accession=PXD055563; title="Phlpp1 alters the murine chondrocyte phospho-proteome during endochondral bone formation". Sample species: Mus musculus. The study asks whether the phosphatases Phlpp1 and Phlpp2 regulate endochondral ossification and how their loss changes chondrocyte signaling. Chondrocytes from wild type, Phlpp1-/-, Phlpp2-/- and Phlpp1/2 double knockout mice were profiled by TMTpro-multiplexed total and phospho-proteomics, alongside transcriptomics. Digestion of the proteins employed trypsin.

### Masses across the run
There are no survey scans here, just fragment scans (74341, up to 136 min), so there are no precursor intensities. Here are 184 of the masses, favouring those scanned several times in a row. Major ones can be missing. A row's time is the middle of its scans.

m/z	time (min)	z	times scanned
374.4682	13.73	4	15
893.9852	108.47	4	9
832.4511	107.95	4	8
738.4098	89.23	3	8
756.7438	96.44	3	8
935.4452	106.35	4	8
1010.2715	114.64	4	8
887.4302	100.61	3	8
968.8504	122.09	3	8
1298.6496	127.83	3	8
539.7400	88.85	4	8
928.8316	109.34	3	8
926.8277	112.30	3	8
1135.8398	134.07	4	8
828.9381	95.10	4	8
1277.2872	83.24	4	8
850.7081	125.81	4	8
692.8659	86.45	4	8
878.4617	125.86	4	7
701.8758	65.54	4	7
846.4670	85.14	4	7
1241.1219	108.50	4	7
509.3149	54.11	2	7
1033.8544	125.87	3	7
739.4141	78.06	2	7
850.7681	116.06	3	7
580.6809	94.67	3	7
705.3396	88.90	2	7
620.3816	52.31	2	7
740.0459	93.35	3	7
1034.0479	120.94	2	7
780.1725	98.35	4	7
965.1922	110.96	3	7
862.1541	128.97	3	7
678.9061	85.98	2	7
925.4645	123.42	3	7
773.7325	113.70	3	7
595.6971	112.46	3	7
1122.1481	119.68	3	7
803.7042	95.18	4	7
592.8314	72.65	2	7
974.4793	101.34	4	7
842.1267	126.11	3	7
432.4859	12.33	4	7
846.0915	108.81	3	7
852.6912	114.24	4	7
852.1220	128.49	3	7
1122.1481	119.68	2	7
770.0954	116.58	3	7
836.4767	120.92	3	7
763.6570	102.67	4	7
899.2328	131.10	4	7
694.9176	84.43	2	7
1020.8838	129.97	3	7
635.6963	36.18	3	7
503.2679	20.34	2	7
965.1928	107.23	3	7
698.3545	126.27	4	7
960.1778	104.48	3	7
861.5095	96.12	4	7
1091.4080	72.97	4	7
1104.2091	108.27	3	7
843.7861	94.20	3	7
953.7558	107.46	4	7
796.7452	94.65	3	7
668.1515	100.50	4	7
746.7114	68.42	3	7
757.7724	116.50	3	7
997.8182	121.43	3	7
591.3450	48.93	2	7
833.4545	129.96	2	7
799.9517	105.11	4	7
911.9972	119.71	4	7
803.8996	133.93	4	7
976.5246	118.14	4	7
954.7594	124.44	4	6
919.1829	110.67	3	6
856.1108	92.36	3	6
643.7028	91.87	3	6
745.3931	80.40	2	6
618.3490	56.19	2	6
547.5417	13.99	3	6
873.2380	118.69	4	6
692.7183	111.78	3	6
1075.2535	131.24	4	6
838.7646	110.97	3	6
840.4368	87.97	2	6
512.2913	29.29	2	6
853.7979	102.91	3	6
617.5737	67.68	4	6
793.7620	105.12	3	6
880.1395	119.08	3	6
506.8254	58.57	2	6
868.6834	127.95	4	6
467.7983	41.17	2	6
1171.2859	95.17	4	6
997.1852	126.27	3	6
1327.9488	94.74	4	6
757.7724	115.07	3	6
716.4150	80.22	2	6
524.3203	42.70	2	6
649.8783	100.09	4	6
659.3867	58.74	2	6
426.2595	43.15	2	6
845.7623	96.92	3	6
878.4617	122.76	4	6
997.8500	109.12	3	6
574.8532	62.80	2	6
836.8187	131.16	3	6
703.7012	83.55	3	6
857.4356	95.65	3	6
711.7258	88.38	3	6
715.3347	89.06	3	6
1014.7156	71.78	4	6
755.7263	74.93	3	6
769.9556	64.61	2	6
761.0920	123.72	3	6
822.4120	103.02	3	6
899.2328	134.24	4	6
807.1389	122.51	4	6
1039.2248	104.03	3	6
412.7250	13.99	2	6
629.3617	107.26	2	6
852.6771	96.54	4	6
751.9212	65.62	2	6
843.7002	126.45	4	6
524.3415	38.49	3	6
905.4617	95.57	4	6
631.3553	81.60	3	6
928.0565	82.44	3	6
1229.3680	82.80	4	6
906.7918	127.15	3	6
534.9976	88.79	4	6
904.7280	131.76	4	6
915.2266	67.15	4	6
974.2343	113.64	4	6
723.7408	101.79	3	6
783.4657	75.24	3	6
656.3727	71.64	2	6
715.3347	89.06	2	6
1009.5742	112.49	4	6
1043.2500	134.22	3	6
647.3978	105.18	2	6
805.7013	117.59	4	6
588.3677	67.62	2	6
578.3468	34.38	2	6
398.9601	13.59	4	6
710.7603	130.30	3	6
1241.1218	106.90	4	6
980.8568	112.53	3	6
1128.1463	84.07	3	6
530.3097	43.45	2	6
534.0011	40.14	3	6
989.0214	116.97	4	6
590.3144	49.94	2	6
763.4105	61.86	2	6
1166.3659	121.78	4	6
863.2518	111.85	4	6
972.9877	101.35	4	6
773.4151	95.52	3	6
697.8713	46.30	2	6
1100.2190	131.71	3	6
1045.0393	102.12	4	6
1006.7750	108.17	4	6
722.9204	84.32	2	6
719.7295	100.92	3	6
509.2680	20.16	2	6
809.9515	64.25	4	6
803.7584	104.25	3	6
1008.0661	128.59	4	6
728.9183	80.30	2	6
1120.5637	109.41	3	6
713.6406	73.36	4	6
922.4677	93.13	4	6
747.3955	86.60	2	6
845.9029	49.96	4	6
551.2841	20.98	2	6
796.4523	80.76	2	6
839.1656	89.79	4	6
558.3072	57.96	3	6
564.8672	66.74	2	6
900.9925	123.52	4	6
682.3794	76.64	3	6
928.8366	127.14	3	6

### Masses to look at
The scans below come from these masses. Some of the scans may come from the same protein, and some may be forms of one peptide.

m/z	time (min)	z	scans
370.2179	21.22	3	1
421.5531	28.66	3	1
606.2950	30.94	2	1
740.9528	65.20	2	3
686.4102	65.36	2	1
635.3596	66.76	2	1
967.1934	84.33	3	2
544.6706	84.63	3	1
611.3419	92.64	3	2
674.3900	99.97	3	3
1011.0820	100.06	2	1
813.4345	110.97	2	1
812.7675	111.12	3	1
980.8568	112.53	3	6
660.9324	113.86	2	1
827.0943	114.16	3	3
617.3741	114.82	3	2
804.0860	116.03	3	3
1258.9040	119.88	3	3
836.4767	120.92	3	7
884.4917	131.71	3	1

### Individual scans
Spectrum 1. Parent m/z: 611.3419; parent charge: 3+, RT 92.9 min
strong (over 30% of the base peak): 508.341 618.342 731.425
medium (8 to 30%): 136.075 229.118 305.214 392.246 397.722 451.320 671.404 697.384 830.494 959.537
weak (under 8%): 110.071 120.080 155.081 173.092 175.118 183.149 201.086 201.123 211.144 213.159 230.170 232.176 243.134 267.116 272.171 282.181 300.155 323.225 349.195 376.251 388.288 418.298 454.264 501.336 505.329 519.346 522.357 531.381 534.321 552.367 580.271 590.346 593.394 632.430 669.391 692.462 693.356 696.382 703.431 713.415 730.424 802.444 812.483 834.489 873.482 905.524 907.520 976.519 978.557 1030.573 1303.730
Suggested sequence: [+304.2071]-SPELVEAMYGK[+304.2071] (99%)
From: Ataxin-10 (Atxn10, P28658)
Explained peaks: b4 731.425 | b3 618.342 | y2 508.341 | b5 830.494 | y1 451.320 | y3 671.404 | imm(Y) 136.075 | b1 392.246 | b6 959.537 | whole tag 305.214 | int(VE) 229.118 | y4 802.444 | a4 703.431 | b7 1030.573 | y5 873.482 | int(EL) 243.134 | int(EA) 201.086 | b4-H2O 713.415 | int(VEA) 300.155 | a3 590.346 | int(VE-CO) 201.123 | int(LV) 213.159 | b5-H2O 812.483 | int(EA-CO) 173.092

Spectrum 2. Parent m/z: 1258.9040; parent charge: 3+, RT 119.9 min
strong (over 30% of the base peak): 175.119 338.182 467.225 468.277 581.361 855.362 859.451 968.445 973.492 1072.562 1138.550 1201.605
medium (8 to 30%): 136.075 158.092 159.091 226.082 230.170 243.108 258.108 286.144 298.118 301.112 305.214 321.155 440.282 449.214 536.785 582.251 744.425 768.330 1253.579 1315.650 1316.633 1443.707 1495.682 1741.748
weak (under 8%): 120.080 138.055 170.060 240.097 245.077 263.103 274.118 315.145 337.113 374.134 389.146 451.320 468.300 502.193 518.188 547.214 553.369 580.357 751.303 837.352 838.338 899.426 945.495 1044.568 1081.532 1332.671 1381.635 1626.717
Suggested sequence: [+304.2071]-YIYDNVENQWQEFDMNQDGLISWDEYR (99%)
From: Calumenin (Calu, Q6XLQ8)
Explained peaks: y6 855.362 | b5 973.492 | b1 468.277 | b4 859.451 | y9 1138.550 | b2 581.361 | y3 467.225 | b7 1201.605 | y2 338.182 | b6 1072.562 | y7 968.445 | y1 175.119 | imm(W) 159.091 | b9 1443.707 | y5 768.330 | b3 744.425 | y10 1253.579 | a1 440.282 | y4 582.251 | b8 1315.650 | imm(Y) 136.075 | y12 1495.682 | y2-NH3 321.155 | y14 1741.748 | int(QE) 258.108 | int(NQ) 243.108 | whole tag 305.214 | y1-NH3 158.092 | int(QDG) 301.112 | y3-H2O 449.214 | int(FD) 263.103 | a5 945.495 | y6-NH3 838.338 | a6 1044.568 | a2 553.369 | int(SW) 274.118 | int(QW) 315.145 | imm(F) 120.080 | y11 1381.635 | y13 1626.717 | y5-NH3 751.303 | y8 1081.532 | int(SWDE) 518.188 | int(SWD) 389.146 | int(QE-H2O) 240.097 | int(DE) 245.077 | y6-H2O 837.352

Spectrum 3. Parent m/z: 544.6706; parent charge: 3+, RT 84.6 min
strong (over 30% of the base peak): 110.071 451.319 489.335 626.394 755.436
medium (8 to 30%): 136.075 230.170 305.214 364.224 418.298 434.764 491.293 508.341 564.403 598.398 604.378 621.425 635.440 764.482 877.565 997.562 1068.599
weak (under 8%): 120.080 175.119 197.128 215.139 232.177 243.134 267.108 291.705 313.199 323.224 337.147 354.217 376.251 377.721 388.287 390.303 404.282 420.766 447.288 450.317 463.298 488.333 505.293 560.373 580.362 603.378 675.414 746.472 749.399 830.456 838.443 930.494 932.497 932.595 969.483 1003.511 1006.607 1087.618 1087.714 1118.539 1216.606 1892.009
Suggested sequence: [+304.2071]-LAHEIEALK[+304.2071] (99%)
From: Nardilysin (Nrdc, Q8BHG1)
Explained peaks: b4 755.436 | b3 626.394 | b2 489.335 | y1 451.319 | imm(H) 110.071 | y2 564.403 | b1 418.298 | y3 635.440 | a3 598.398 | y4 764.482 | b6 997.562 | whole tag 305.214 | b5 2+ 434.764 | y5 877.565 | b7 1068.599 | int(EI-CO) 215.139 | a1 390.303 | y4-H2O 746.472 | int(EI) 243.134 | int(HE) 267.108 | y6 1006.607

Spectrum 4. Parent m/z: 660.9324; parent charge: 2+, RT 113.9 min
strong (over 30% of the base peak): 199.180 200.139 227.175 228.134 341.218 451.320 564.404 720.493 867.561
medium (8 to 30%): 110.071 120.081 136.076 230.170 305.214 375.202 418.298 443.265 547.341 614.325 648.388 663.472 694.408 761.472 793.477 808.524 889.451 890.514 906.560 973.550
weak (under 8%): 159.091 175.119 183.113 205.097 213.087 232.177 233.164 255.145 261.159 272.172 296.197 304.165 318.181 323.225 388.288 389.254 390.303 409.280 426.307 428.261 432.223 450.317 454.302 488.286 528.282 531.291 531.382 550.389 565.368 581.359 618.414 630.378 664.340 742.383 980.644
Suggested sequence: ILNIFGVIK[+304.2071] (99%)
From: Transferrin receptor protein 1 (Tfrc, Q62351)
Explained peaks: y1 451.320 | b3 341.218 | y2 564.404 | y5 867.561 | y4 720.493 | b2 227.175 | int(LN-CO) 200.139 | int(LN) 228.134 | a2 199.180 | imm(F) 120.081 | whole tag 305.214 | y3 663.472 | int(NIF) 375.202 | int(IF) 261.159 | a4 426.307 | int(FGV) 304.165 | int(IFG) 318.181 | y6 980.644 | int(IF-CO) 233.164 | b4 454.302 | int(FG) 205.097 | int(NIFG) 432.223 | int(LNIF) 488.286

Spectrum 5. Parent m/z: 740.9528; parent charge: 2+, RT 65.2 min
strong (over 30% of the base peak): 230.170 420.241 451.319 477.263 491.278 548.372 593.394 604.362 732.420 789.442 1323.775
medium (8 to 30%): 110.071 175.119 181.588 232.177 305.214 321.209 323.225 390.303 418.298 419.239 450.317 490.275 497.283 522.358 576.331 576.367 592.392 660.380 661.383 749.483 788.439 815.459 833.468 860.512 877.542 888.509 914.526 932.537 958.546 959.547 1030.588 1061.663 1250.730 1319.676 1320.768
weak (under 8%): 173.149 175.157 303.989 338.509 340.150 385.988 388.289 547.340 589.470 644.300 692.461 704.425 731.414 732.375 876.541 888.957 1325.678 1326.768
Suggested sequence: [+304.2071]-DALGAGVAAK[+304.2071] (99%)
From: Transferrin receptor protein 1 (Tfrc, Q62351)
Explained peaks: y1 451.319 | b6 789.442 | b1 420.241 | y3 593.394 | b5 732.420 | b3 604.362 | b2 491.278 | b7 888.509 | b4 661.383 | whole tag 305.214 | y5 749.483 | y2 522.358 | b8 959.547 | y7 877.542 | a3 576.367 | y7-NH3 860.512 | b9 1030.588 | y9 1061.663 | y4 692.461 | a5 704.425

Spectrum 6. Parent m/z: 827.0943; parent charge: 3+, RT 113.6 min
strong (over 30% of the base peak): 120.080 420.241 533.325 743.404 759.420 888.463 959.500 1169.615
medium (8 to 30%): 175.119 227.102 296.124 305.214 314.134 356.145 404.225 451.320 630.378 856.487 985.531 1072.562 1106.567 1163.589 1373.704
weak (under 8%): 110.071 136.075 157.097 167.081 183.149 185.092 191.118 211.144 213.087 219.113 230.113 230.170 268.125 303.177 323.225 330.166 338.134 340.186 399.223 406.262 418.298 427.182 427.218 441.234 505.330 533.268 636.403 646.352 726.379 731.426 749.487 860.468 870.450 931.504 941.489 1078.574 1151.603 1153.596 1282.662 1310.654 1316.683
Suggested sequence: [+304.2071]-DLPEEAFGFPSELPLETQR (99%)
From: Sulfate transporter (Slc26a2, Q62273)
Explained peaks: y10 1169.615 | b2 533.325 | y6 743.404 | b5 888.463 | imm(F) 120.080 | b4 759.420 | b6 959.500 | b1 420.241 | y7 856.487 | y9 1072.562 | int(PSE) 314.134 | b8 1163.589 | y12 1373.704 | int(PEE) 356.145 | int(PSE-H2O) 296.124 | y1 175.119 | b3 630.378 | y8 985.531 | y3 404.225 | int(PE) 227.102 | b7 1106.567 | whole tag 305.214 | y6-NH3 726.379 | int(PS) 185.092 | b6-H2O 941.489 | int(LPE) 340.186 | y10-H2O 1151.603 | a2 505.330 | int(PSEL) 427.218 | int(PS-H2O) 167.081 | a5 860.468 | y4 533.268 | int(LP-CO) 183.149 | a6 931.504 | int(LP) 211.144 | int(PS-CO) 157.097 | y11 1316.683 | y2 303.177 | b9 1310.654 | y5 646.352 | int(AF-CO) 191.118 | a4 731.426 | b5-H2O 870.450 | a7 1078.574 | a9 1282.662 | int(AF) 219.113 | int(PEE-H2O) 338.134 | int(SEL) 330.166 | int(TQ) 230.113 | int(PLET) 441.234 | int(PEEA) 427.182

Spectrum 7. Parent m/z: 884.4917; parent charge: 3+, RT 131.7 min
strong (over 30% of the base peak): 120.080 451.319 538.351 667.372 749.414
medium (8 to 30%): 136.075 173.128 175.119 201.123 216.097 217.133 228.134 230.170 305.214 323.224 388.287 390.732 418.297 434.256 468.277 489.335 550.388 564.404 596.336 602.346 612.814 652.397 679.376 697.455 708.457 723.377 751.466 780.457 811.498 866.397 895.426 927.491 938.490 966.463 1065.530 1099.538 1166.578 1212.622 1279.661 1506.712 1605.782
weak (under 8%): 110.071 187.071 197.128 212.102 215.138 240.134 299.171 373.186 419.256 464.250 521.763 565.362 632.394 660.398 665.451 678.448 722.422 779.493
Suggested sequence: [+304.2071]-YQALM[+15.9949]DGLSLDSLLNFVK[+304.2071] (99%)
From: Nardilysin (Nrdc, Q8BHG1)
Explained peaks: y1 451.319 | imm(F) 120.080 | b3 667.372 | b7 1099.538 | b4 780.457 | whole tag 305.214 | y2 550.388 | imm(Y) 136.075 | b2 596.336 | y4 811.498 | b1 468.277 | b5 927.491 | b8 1212.622 | y3 697.455

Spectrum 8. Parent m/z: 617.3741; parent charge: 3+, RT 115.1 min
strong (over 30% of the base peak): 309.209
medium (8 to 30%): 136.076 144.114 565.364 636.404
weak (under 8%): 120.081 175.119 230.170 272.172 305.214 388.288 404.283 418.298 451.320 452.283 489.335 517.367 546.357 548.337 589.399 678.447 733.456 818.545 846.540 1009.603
Suggested sequence: [+304.2071]-FIAPLYYINK[+304.2071] (99%)
From: Sulfate transporter (Slc26a2, Q62273)
Explained peaks: imm(Y) 136.076 | b3 636.404 | b2 565.364 | b5 846.540 | y1 451.320 | whole tag 305.214 | b1 452.283 | imm(F) 120.081 | b6 1009.603 | b4 733.456 | y3 678.447 | a5 818.545 | y2-NH3 548.337

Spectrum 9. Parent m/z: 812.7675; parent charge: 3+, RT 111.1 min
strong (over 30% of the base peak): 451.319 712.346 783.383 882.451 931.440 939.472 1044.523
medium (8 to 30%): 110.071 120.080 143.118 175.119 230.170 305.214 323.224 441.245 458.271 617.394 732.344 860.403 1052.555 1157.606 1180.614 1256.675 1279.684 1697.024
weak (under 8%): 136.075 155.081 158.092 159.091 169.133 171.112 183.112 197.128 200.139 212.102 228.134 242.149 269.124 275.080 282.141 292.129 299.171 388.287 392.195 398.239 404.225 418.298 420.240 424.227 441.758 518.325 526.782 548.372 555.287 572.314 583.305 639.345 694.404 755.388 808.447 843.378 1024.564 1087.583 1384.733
Suggested sequence: [+304.2071]-DYEAVGIQVLLAQC[+57.0215]NPSVR (99%)
From: Sulfate transporter (Slc26a2, Q62273)
Explained peaks: b6 939.472 | b4 783.383 | b5 882.451 | y8 931.440 | y9 1044.523 | b3 712.346 | y7 860.403 | y10 1157.606 | b7 1052.555 | y1 175.119 | y4 458.271 | y6 732.344 | y11 1256.675 | b9 1279.684 | whole tag 305.214 | int(AV-CO) 143.118 | y4-NH3 441.245 | b8 1180.614 | imm(Y) 136.075 | y5 572.314 | int(AV) 171.112 | b1 420.240 | int(GIQ) 299.171 | int(QV) 228.134 | y12 1384.733 | int(IQ) 242.149 | y7-NH3 843.378 | a4 755.388 | b2 583.305 | int(QV-CO) 200.139 | y5-NH3 555.287 | y1-NH3 158.092 | int(VGIQ) 398.239 | a7 1024.564 | int(NP) 212.102 | int(C[+57.0215]N) 275.080

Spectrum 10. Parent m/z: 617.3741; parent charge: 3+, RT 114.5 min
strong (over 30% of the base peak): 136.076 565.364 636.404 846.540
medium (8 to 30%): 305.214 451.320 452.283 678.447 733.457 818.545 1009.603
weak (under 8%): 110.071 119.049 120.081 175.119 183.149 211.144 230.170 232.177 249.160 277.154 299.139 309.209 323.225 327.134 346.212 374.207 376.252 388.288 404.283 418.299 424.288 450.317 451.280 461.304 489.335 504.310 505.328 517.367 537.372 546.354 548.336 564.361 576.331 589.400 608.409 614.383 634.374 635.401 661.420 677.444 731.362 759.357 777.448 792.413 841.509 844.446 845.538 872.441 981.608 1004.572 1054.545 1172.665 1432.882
Same precursor as scan 8. Recurring here: scan 8's b1, b2, b3, b4, b5, b6, y1 and y3.
Suggested sequence: [+304.2071]-FIAPLYYINK[+304.2071] (99%)
From: Sulfate transporter (Slc26a2, Q62273)
Explained peaks: b3 636.404 | b2 565.364 | imm(Y) 136.076 | b5 846.540 | y1 451.320 | b6 1009.603 | y3 678.447 | b1 452.283 | b4 733.457 | whole tag 305.214 | a5 818.545 | int(LY-CO) 249.160 | y4 841.509 | y2-NH3 548.336 | a6 981.608 | int(YY-CO) 299.139 | int(PL) 211.144 | int(PL-CO) 183.149 | imm(F) 120.081 | a1 424.288 | int(PLY) 374.207 | a2 537.372 | a3 608.409 | b7 1172.665 | y5 1004.572 | y3-NH3 661.420 | int(YY) 327.134 | int(LY) 277.154

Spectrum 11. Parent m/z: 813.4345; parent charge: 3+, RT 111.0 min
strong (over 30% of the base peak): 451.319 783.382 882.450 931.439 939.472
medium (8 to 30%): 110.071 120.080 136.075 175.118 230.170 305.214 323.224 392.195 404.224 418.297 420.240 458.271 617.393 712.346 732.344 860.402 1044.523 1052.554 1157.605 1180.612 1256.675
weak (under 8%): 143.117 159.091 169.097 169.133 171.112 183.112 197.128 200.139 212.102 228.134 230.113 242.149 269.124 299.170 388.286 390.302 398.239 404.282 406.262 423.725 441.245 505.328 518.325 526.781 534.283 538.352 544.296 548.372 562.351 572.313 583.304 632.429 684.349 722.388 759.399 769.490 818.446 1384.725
Suggested sequence: [+304.2071]-DYEAVGIQVLLAQC[+57.0215]NPSVR via the M+2 peak (99%)
From: Sulfate transporter (Slc26a2, Q62273)
Explained peaks: b6 939.472 | b4 783.382 | b5 882.450 | y8 931.439 | b3 712.346 | y9 1044.523 | y1 175.118 | whole tag 305.214 | y7 860.402 | y10 1157.605 | b7 1052.554 | y6 732.344 | y4 458.271 | imm(Y) 136.075 | y11 1256.675 | b1 420.240 | b8 1180.612 | int(AV-CO) 143.117 | b2 583.304 | int(AV) 171.112 | int(IQ) 242.149 | y5 572.313 | y4-NH3 441.245 | int(NP) 212.102 | int(GIQ) 299.170 | y15-H2O 2+ 818.446 | int(QV-CO) 200.139 | int(QV) 228.134 | int(VGIQ) 398.239 | a3 684.349 | y12 1384.725

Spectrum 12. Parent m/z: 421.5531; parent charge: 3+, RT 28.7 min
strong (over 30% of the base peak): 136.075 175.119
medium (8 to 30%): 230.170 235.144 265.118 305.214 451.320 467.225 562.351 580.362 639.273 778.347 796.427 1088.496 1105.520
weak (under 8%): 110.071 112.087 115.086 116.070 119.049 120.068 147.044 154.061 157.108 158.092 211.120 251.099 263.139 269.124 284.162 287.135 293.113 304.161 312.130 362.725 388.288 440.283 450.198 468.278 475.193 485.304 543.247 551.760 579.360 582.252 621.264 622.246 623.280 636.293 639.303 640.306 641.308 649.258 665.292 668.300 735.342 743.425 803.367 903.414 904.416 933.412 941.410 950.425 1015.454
Suggested sequence: [+304.2071]-YRGDYER (99%)
From: Heterogeneous nuclear ribonucleoprotein U-like protein 2 (Hnrnpul2, Q00PI9)
Explained peaks: imm(Y) 136.075 | y1 175.119 | y3 467.225 | y5 639.273 | whole tag 305.214 | b4 796.427 | int(YE-CO) 265.118 | y6-NH3 778.347 | y1-NH3 158.092 | imm(R-NH3) 112.087 | b1 468.278 | int(YE) 293.113 | y4 582.252 | a1 440.283 | y2 304.161 | y2-NH3 287.135 | y3-NH3 450.198 | y5-NH3 622.246 | y5-H2O 621.264 | y1-H2O 157.108

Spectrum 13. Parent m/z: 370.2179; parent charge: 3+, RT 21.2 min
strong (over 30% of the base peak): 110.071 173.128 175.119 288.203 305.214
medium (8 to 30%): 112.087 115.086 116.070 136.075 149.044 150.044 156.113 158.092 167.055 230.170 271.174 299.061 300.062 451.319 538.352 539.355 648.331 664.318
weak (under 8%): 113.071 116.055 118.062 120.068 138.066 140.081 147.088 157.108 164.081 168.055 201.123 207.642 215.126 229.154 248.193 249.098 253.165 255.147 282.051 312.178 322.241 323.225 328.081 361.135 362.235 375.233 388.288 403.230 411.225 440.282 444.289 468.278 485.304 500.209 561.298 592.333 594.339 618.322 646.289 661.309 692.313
Suggested sequence: [+304.2071]-RSGTDLR (99%)
From: Sulfate transporter (Slc26a2, Q62273)
Explained peaks: y2 288.203 | y1 175.119 | whole tag 305.214 | y1-NH3 158.092 | y2-NH3 271.174 | imm(R-NH3) 112.087 | y6 648.331 | b5 2+ 411.225 | y3 403.230 | y1-H2O 157.108 | y5 561.298 | int(SGTD) 361.135

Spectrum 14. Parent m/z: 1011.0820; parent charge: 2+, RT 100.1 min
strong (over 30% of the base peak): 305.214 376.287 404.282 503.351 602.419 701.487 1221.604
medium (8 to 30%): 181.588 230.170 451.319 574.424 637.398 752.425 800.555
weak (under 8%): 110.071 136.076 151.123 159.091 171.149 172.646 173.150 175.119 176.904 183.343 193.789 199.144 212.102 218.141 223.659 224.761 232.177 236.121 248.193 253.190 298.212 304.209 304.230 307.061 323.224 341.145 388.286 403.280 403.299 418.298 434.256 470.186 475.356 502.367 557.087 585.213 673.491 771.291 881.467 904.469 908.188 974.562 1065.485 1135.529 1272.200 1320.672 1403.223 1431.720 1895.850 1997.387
Suggested sequence: [+304.2071]-VVVVVPNEEDWK[+304.2071] (99%)
From: Heterogeneous nuclear ribonucleoprotein U-like protein 2 (Hnrnpul2, Q00PI9)
Explained peaks: b1 404.282 | b3 602.419 | b2 503.351 | b4 701.487 | a1 376.287 | whole tag 305.214 | y7 1221.604 | y2 637.398 | y1 451.319 | b5 800.555 | y3 752.425 | a3 574.424 | int(PN) 212.102 | int(PNEED) 585.213 | a4 673.491 | a2 475.356 | int(VV) 199.144 | int(PNE) 341.145 | int(VVV) 298.212 | int(PNEEDW) 771.291 | int(VV-CO) 171.149 | int(PNEE) 470.186 | y4 881.467 | y8 1320.672 | imm(W) 159.091

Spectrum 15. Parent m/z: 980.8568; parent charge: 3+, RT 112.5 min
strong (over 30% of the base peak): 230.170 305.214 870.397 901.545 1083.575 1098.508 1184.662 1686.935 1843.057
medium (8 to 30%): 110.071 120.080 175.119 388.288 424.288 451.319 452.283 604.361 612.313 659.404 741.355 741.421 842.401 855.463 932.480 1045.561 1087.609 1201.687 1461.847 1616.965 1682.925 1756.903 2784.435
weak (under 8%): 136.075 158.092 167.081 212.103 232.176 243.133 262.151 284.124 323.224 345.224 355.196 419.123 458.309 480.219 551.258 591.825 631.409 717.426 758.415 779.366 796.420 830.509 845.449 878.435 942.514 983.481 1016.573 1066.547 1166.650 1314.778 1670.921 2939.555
Suggested sequence: [+304.2071]-FC[+57.0215]EELDPEK[+304.2071]PADALATSLGLR (99%)
From: Histone PARylation factor 1 (Hpf1, Q8CFE2)
Explained peaks: y12 1184.662 | y9 901.545 | y15 1843.057 | b6 1098.508 | whole tag 305.214 | b4 870.397 | y1 175.119 | b1 452.283 | int(PEK[+304.2071]) 659.404 | b9 1756.903 | y13 1616.965 | b3 741.355 | imm(F) 120.080 | a1 424.288 | b2 612.313 | a4 842.401 | y11 1087.609 | int(PAD) 284.124 | int(C[+57.0215]EE) 419.123 | int(PEK[+304.2071]PAD) 942.514 | y10 1016.573 | y1-NH3 158.092 | y7 717.426 | y12-H2O 1166.650 | y4 458.309 | int(EL) 243.133 | b5 983.481 | y8 830.509 | y3 345.224

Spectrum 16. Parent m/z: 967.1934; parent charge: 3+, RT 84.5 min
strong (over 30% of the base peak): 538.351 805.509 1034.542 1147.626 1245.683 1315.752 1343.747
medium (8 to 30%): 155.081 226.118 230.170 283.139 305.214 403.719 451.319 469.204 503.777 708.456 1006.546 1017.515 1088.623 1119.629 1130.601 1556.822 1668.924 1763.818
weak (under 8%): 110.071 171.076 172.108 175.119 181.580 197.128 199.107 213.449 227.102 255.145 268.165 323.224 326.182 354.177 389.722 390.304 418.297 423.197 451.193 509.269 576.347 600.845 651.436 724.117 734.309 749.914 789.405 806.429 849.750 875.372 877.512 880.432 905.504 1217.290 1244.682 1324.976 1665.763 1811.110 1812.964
Suggested sequence: [+304.2071]-RESEVELPVPGAGADGPEPGLSK[+304.2071] (99%)
From: RNA binding protein fox-1 homolog 2 (Rbfox2, Q8BP71)
Explained peaks: b6 1034.542 | a9 1315.752 | y5 805.509 | b7 1147.626 | b9 1343.747 | y2 538.351 | y1 451.319 | int(PG) 155.081 | a7 1119.629 | int(PGAGAD) 469.204 | a6 1006.546 | y8 1088.623 | b4 2+ 403.719 | y4 708.456 | b7-NH3 1130.601 | y14 1556.822 | whole tag 305.214 | b6-NH3 1017.515 | int(PGA) 226.118 | int(PGAG) 283.139 | b4 806.429 | y3 651.436 | int(PE) 227.102 | b5 905.504 | int(PGL) 268.165 | int(PGAGA) 354.177 | b8 1244.682 | int(PV) 197.128 | b4-NH3 789.405 | int(PE-CO) 199.107

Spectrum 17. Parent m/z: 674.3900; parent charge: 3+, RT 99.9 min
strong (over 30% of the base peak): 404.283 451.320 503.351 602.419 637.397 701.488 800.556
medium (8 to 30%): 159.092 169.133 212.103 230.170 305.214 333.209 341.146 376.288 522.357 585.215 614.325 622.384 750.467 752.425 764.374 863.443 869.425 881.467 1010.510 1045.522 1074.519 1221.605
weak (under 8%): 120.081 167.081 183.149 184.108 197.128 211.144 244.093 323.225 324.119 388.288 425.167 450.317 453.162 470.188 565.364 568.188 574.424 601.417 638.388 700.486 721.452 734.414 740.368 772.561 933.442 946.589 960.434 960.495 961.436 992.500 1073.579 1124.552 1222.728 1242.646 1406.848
The same neutral mass as scan 14, at another charge and at about the same time. Recurring here: that scan's b3, b4, b5, y1, y2, y3, y4 and y7.
Suggested sequence: [+304.2071]-VVVVVPNEEDWK[+304.2071] (99%)
From: Heterogeneous nuclear ribonucleoprotein U-like protein 2 (Hnrnpul2, Q00PI9)
Explained peaks: b3 602.419 | b4 701.488 | y1 451.320 | b2 503.351 | b1 404.283 | y2 637.397 | b5 800.556 | int(PN) 212.103 | y3 752.425 | int(PNE) 341.146 | y7 1221.605 | imm(W) 159.092 | whole tag 305.214 | y4 881.467 | int(PNEED) 585.215 | a1 376.288 | y5 1010.510 | int(VP-CO) 169.133 | int(VP) 197.128 | int(NE) 244.093 | int(PNEE) 470.188 | a3 574.424 | int(PN-CO) 184.108 | y6 1124.552 | y3-H2O 734.414 | y5-H2O 992.500 | a5 772.561

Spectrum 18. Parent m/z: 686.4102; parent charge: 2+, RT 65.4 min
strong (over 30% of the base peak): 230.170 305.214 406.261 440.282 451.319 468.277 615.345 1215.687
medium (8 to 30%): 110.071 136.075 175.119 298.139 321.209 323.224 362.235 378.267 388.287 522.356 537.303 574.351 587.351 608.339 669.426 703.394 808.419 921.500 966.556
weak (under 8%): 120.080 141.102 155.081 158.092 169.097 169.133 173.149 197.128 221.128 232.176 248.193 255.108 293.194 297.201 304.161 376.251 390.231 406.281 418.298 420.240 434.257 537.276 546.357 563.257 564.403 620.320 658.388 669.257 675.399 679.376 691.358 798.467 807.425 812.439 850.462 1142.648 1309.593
Suggested sequence: [+304.2071]-TPAEFAK[+304.2071] (99%)
From: DNA-directed RNA polymerase III subunit RPC2 (Polr3b, P59470)
Explained peaks: whole tag 305.214 | b1 406.261 | y1 451.319 | y6 966.556 | y2 522.356 | a1 378.267 | b4 703.394 | int(PAE) 298.139 | y3 669.426 | b6 921.500 | b3 574.351 | imm(F) 120.080 | y4 798.467 | a4 675.399 | b5 850.462 | a3 546.357

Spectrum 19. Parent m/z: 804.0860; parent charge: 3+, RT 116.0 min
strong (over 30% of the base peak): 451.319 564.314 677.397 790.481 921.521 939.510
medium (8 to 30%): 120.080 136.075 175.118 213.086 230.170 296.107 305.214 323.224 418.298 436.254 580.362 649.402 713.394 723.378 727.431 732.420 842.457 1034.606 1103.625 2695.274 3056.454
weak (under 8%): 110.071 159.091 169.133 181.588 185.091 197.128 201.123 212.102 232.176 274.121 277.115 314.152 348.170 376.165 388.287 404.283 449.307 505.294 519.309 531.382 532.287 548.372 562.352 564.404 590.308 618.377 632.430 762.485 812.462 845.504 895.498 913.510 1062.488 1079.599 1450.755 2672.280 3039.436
Suggested sequence: [+304.2071]-MQLIMLC[+57.0215]YNPDFEK[+304.2071] (99%)
From: Glutathione S-transferase Mu 1 (Gstm1, P10649)
Explained peaks: b3 677.397 | b4 790.481 | y1 451.319 | b5 921.521 | b2 564.314 | y5 939.510 | imm(Y) 136.075 | y3 727.431 | whole tag 305.214 | y2 580.362 | b1 436.254 | imm(F) 120.080 | int(PD) 213.086 | y4 842.457 | b6 1034.606 | a3 649.402 | a4 762.485 | int(PD-CO) 185.091 | int(LC[+57.0215]) 274.121 | int(NP) 212.102 | y2-H2O 562.352

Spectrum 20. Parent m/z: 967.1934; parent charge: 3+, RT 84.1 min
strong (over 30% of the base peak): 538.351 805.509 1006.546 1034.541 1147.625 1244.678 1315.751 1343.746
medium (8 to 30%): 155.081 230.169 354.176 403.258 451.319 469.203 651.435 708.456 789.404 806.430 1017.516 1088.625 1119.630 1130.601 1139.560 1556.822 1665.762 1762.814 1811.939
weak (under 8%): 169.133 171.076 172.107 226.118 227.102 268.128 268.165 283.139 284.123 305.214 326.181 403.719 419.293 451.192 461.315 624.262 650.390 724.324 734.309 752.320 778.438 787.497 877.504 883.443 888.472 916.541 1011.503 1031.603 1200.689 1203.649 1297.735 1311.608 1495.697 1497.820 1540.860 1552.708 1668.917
The same precursor as scan 16 and at about the same time. The peaks in common include scan 16's b9, y1, y2, y3, y4, y5, y8 and y14.
Suggested sequence: [+304.2071]-RESEVELPVPGAGADGPEPGLSK[+304.2071] (99%)
From: RNA binding protein fox-1 homolog 2 (Rbfox2, Q8BP71)
Explained peaks: b6 1034.541 | a9 1315.751 | y5 805.509 | b7 1147.625 | b8 1244.678 | b9 1343.746 | y2 538.351 | a6 1006.546 | a7 1119.630 | y1 451.319 | int(PGAGAD) 469.203 | int(PG) 155.081 | y4 708.456 | y8 1088.625 | b6-NH3 1017.516 | y14 1556.822 | b4 806.430 | b7-NH3 1130.601 | y3 651.435 | int(PGAGA) 354.176 | b4-NH3 789.404 | b15 1811.939 | y5 2+ 403.258 | int(PGAG) 283.139 | int(PE) 227.102 | b4 2+ 403.719 | y6-H2O 916.541 | whole tag 305.214 | int(PGA) 226.118 | y7 1031.603 | b5-NH3 888.472 | int(PGL) 268.165 | y5-H2O 787.497 | a4 778.438 | int(GPE) 284.123 | y9 1203.649 | b11 1497.820 | b1 461.315

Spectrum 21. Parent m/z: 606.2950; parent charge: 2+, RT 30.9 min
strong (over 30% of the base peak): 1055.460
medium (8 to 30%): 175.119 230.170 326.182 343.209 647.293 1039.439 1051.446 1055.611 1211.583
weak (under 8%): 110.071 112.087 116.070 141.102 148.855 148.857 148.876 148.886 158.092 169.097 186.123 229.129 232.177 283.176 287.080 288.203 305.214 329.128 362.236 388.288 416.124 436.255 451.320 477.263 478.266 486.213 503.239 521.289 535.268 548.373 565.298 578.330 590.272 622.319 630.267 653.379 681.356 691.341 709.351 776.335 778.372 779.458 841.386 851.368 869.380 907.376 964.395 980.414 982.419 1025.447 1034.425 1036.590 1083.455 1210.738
Suggested sequence: [+304.2071]-MEGSC[+57.0215]PAR (99%)
From: Transferrin receptor protein 1 (Tfrc, Q62351)
Explained peaks: y6 647.293 | y1 175.119 | precursor 1211.583 | y3-NH3 326.182 | y3 343.209 | whole tag 305.214 | b4 709.351 | b1 436.255 | b5 869.380 | a5 841.386 | b3 622.319 | y1-NH3 158.092 | b2 565.298 | y7 776.335 | y2-NH3 229.129 | y4-NH3 486.213 | b4-H2O 691.341 | y4 503.239 | int(C[+57.0215]PA) 329.128 | imm(R-NH3) 112.087 | a4 681.356 | y6-NH3 630.267 | b5-H2O 851.368 | y5 590.272

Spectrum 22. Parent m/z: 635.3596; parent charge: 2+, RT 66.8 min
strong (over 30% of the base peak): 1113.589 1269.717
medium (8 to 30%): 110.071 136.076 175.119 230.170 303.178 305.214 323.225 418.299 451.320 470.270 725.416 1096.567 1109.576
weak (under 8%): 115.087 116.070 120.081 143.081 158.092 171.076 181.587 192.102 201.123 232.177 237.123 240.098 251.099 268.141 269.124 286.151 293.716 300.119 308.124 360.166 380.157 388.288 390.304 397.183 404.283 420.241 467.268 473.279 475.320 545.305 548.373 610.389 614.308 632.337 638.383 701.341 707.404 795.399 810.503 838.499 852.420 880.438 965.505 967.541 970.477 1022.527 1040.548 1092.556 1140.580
Suggested sequence: [+304.2071]-LGYSLEQR (99%)
From: Histone PARylation factor 1 (Hpf1, Q8CFE2)
Explained peaks: precursor 1269.717 | y2 303.178 | y1 175.119 | whole tag 305.214 | imm(Y) 136.076 | b4 725.416 | b1 418.299 | y7 852.420 | y2-NH3 286.151 | b3 638.383 | y1-NH3 158.092 | b2 475.320 | b6 967.541 | a1 390.304 | b5 838.499 | b4-H2O 707.404 | a3 610.389 | y5 632.337 | int(GYS) 308.124 | y6 795.399 | y4 545.305 | a5 810.503

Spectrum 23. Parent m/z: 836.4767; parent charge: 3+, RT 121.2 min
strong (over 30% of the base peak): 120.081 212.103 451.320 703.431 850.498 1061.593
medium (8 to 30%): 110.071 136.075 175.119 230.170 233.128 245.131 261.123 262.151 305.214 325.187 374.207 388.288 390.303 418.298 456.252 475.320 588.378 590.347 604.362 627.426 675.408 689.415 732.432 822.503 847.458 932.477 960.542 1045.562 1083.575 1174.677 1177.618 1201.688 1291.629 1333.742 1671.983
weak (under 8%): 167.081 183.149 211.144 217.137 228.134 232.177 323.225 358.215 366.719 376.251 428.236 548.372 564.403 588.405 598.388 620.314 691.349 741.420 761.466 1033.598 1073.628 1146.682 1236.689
Suggested sequence: [+304.2071]-LGLDFPNLPYLIDGSHK[+304.2071] (99%)
From: Glutathione S-transferase Mu 1 (Gstm1, P10649) (or a close relative)
Explained peaks: b4 703.431 | b5 850.498 | y1 451.320 | b7 1061.593 | int(PN) 212.103 | imm(F) 120.081 | y4 732.432 | y2 588.378 | whole tag 305.214 | b8 1174.677 | y9 1333.742 | b1 418.298 | y5 847.458 | int(PY) 261.123 | y6 960.542 | imm(H) 110.071 | int(PY-CO) 233.128 | b2 475.320 | a5 822.503 | imm(Y) 136.075 | int(LPY) 374.207 | y16 2+ 1045.562 | y3 675.408 | a1 390.303 | int(PNL) 325.187 | b3 588.405 | y4 2+ 366.719 | y7 1073.628 | a8 1146.682 | int(LP) 211.144 | int(LP-CO) 183.149 | int(NL) 228.134 | y8 1236.689 | a7 1033.598

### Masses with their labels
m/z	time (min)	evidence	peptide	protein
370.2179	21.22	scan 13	[+304.2071]-RSGTDLR	Slc26a2
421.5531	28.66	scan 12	[+304.2071]-YRGDYER	Hnrnpul2
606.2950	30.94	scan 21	[+304.2071]-MEGSC[+57.0215]PAR	Tfrc
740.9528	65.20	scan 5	[+304.2071]-DALGAGVAAK[+304.2071]	Tfrc
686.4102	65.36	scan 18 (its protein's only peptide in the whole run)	[+304.2071]-TPAEFAK[+304.2071]	Polr3b (rests on one peptide)
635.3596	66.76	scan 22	[+304.2071]-LGYSLEQR	Hpf1
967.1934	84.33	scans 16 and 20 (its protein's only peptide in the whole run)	[+304.2071]-RESEVELPVPGAGADGPEPGLSK[+304.2071]	Rbfox2 (rests on one peptide)
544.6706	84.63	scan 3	[+304.2071]-LAHEIEALK[+304.2071]	Nrdc
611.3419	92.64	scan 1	[+304.2071]-SPELVEAMYGK[+304.2071]	Atxn10
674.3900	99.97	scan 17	[+304.2071]-VVVVVPNEEDWK[+304.2071]	Hnrnpul2
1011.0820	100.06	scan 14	[+304.2071]-VVVVVPNEEDWK[+304.2071]	Hnrnpul2
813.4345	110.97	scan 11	[+304.2071]-DYEAVGIQVLLAQC[+57.0215]NPSVR via the M+2 peak	Slc26a2
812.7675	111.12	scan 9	[+304.2071]-DYEAVGIQVLLAQC[+57.0215]NPSVR	Slc26a2
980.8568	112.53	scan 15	[+304.2071]-FC[+57.0215]EELDPEK[+304.2071]PADALATSLGLR	Hpf1
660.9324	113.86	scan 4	ILNIFGVIK[+304.2071]	Tfrc
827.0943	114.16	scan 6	[+304.2071]-DLPEEAFGFPSELPLETQR	Slc26a2
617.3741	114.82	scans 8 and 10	[+304.2071]-FIAPLYYINK[+304.2071]	Slc26a2
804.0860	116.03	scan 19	[+304.2071]-MQLIMLC[+57.0215]YNPDFEK[+304.2071]	Gstm1
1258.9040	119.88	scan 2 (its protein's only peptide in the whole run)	[+304.2071]-YIYDNVENQWQEFDMNQDGLISWDEYR	Calu (rests on one peptide)
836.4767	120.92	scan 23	[+304.2071]-LGLDFPNLPYLIDGSHK[+304.2071]	Gstm1 (or a close relative)
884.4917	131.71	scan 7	[+304.2071]-YQALM[+15.9949]DGLSLDSLLNFVK[+304.2071]	Nrdc

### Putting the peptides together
- Scans 3 and 7: 2 peptides of Nardilysin (Nrdc, Q8BHG1). These scans cover residues 843-860 and 1064-1072 of its 1161 residues.
- Scans 4, 5 and 21: 3 peptides of Transferrin receptor protein 1 (Tfrc, Q62351). These scans cover residues 351-358, 388-396 and 412-421 of its 763 residues.
- Scans 6, 8, 9, 10, 11 and 13: 4 peptides of Sulfate transporter (Slc26a2, Q62273). These scans cover residues 15-40, 583-592 and 673-691 of its 739 residues.
- Scans 12, 14 and 17: 2 peptides of Heterogeneous nuclear ribonucleoprotein U-like protein 2 (Hnrnpul2, Q00PI9). These scans cover residues 557-568 and 692-698 of its 745 residues.
- Scans 15 and 22: 2 peptides of Histone PARylation factor 1 (Hpf1, Q8CFE2). These scans cover residues 59-79 and 199-206 of its 346 residues.
- Scans 19 and 23: 2 peptides of Glutathione S-transferase Mu 1 (Gstm1, P10649). These scans cover residues 53-69 and 109-122 of its 218 residues. 1 of the peptides could also come from a close relative.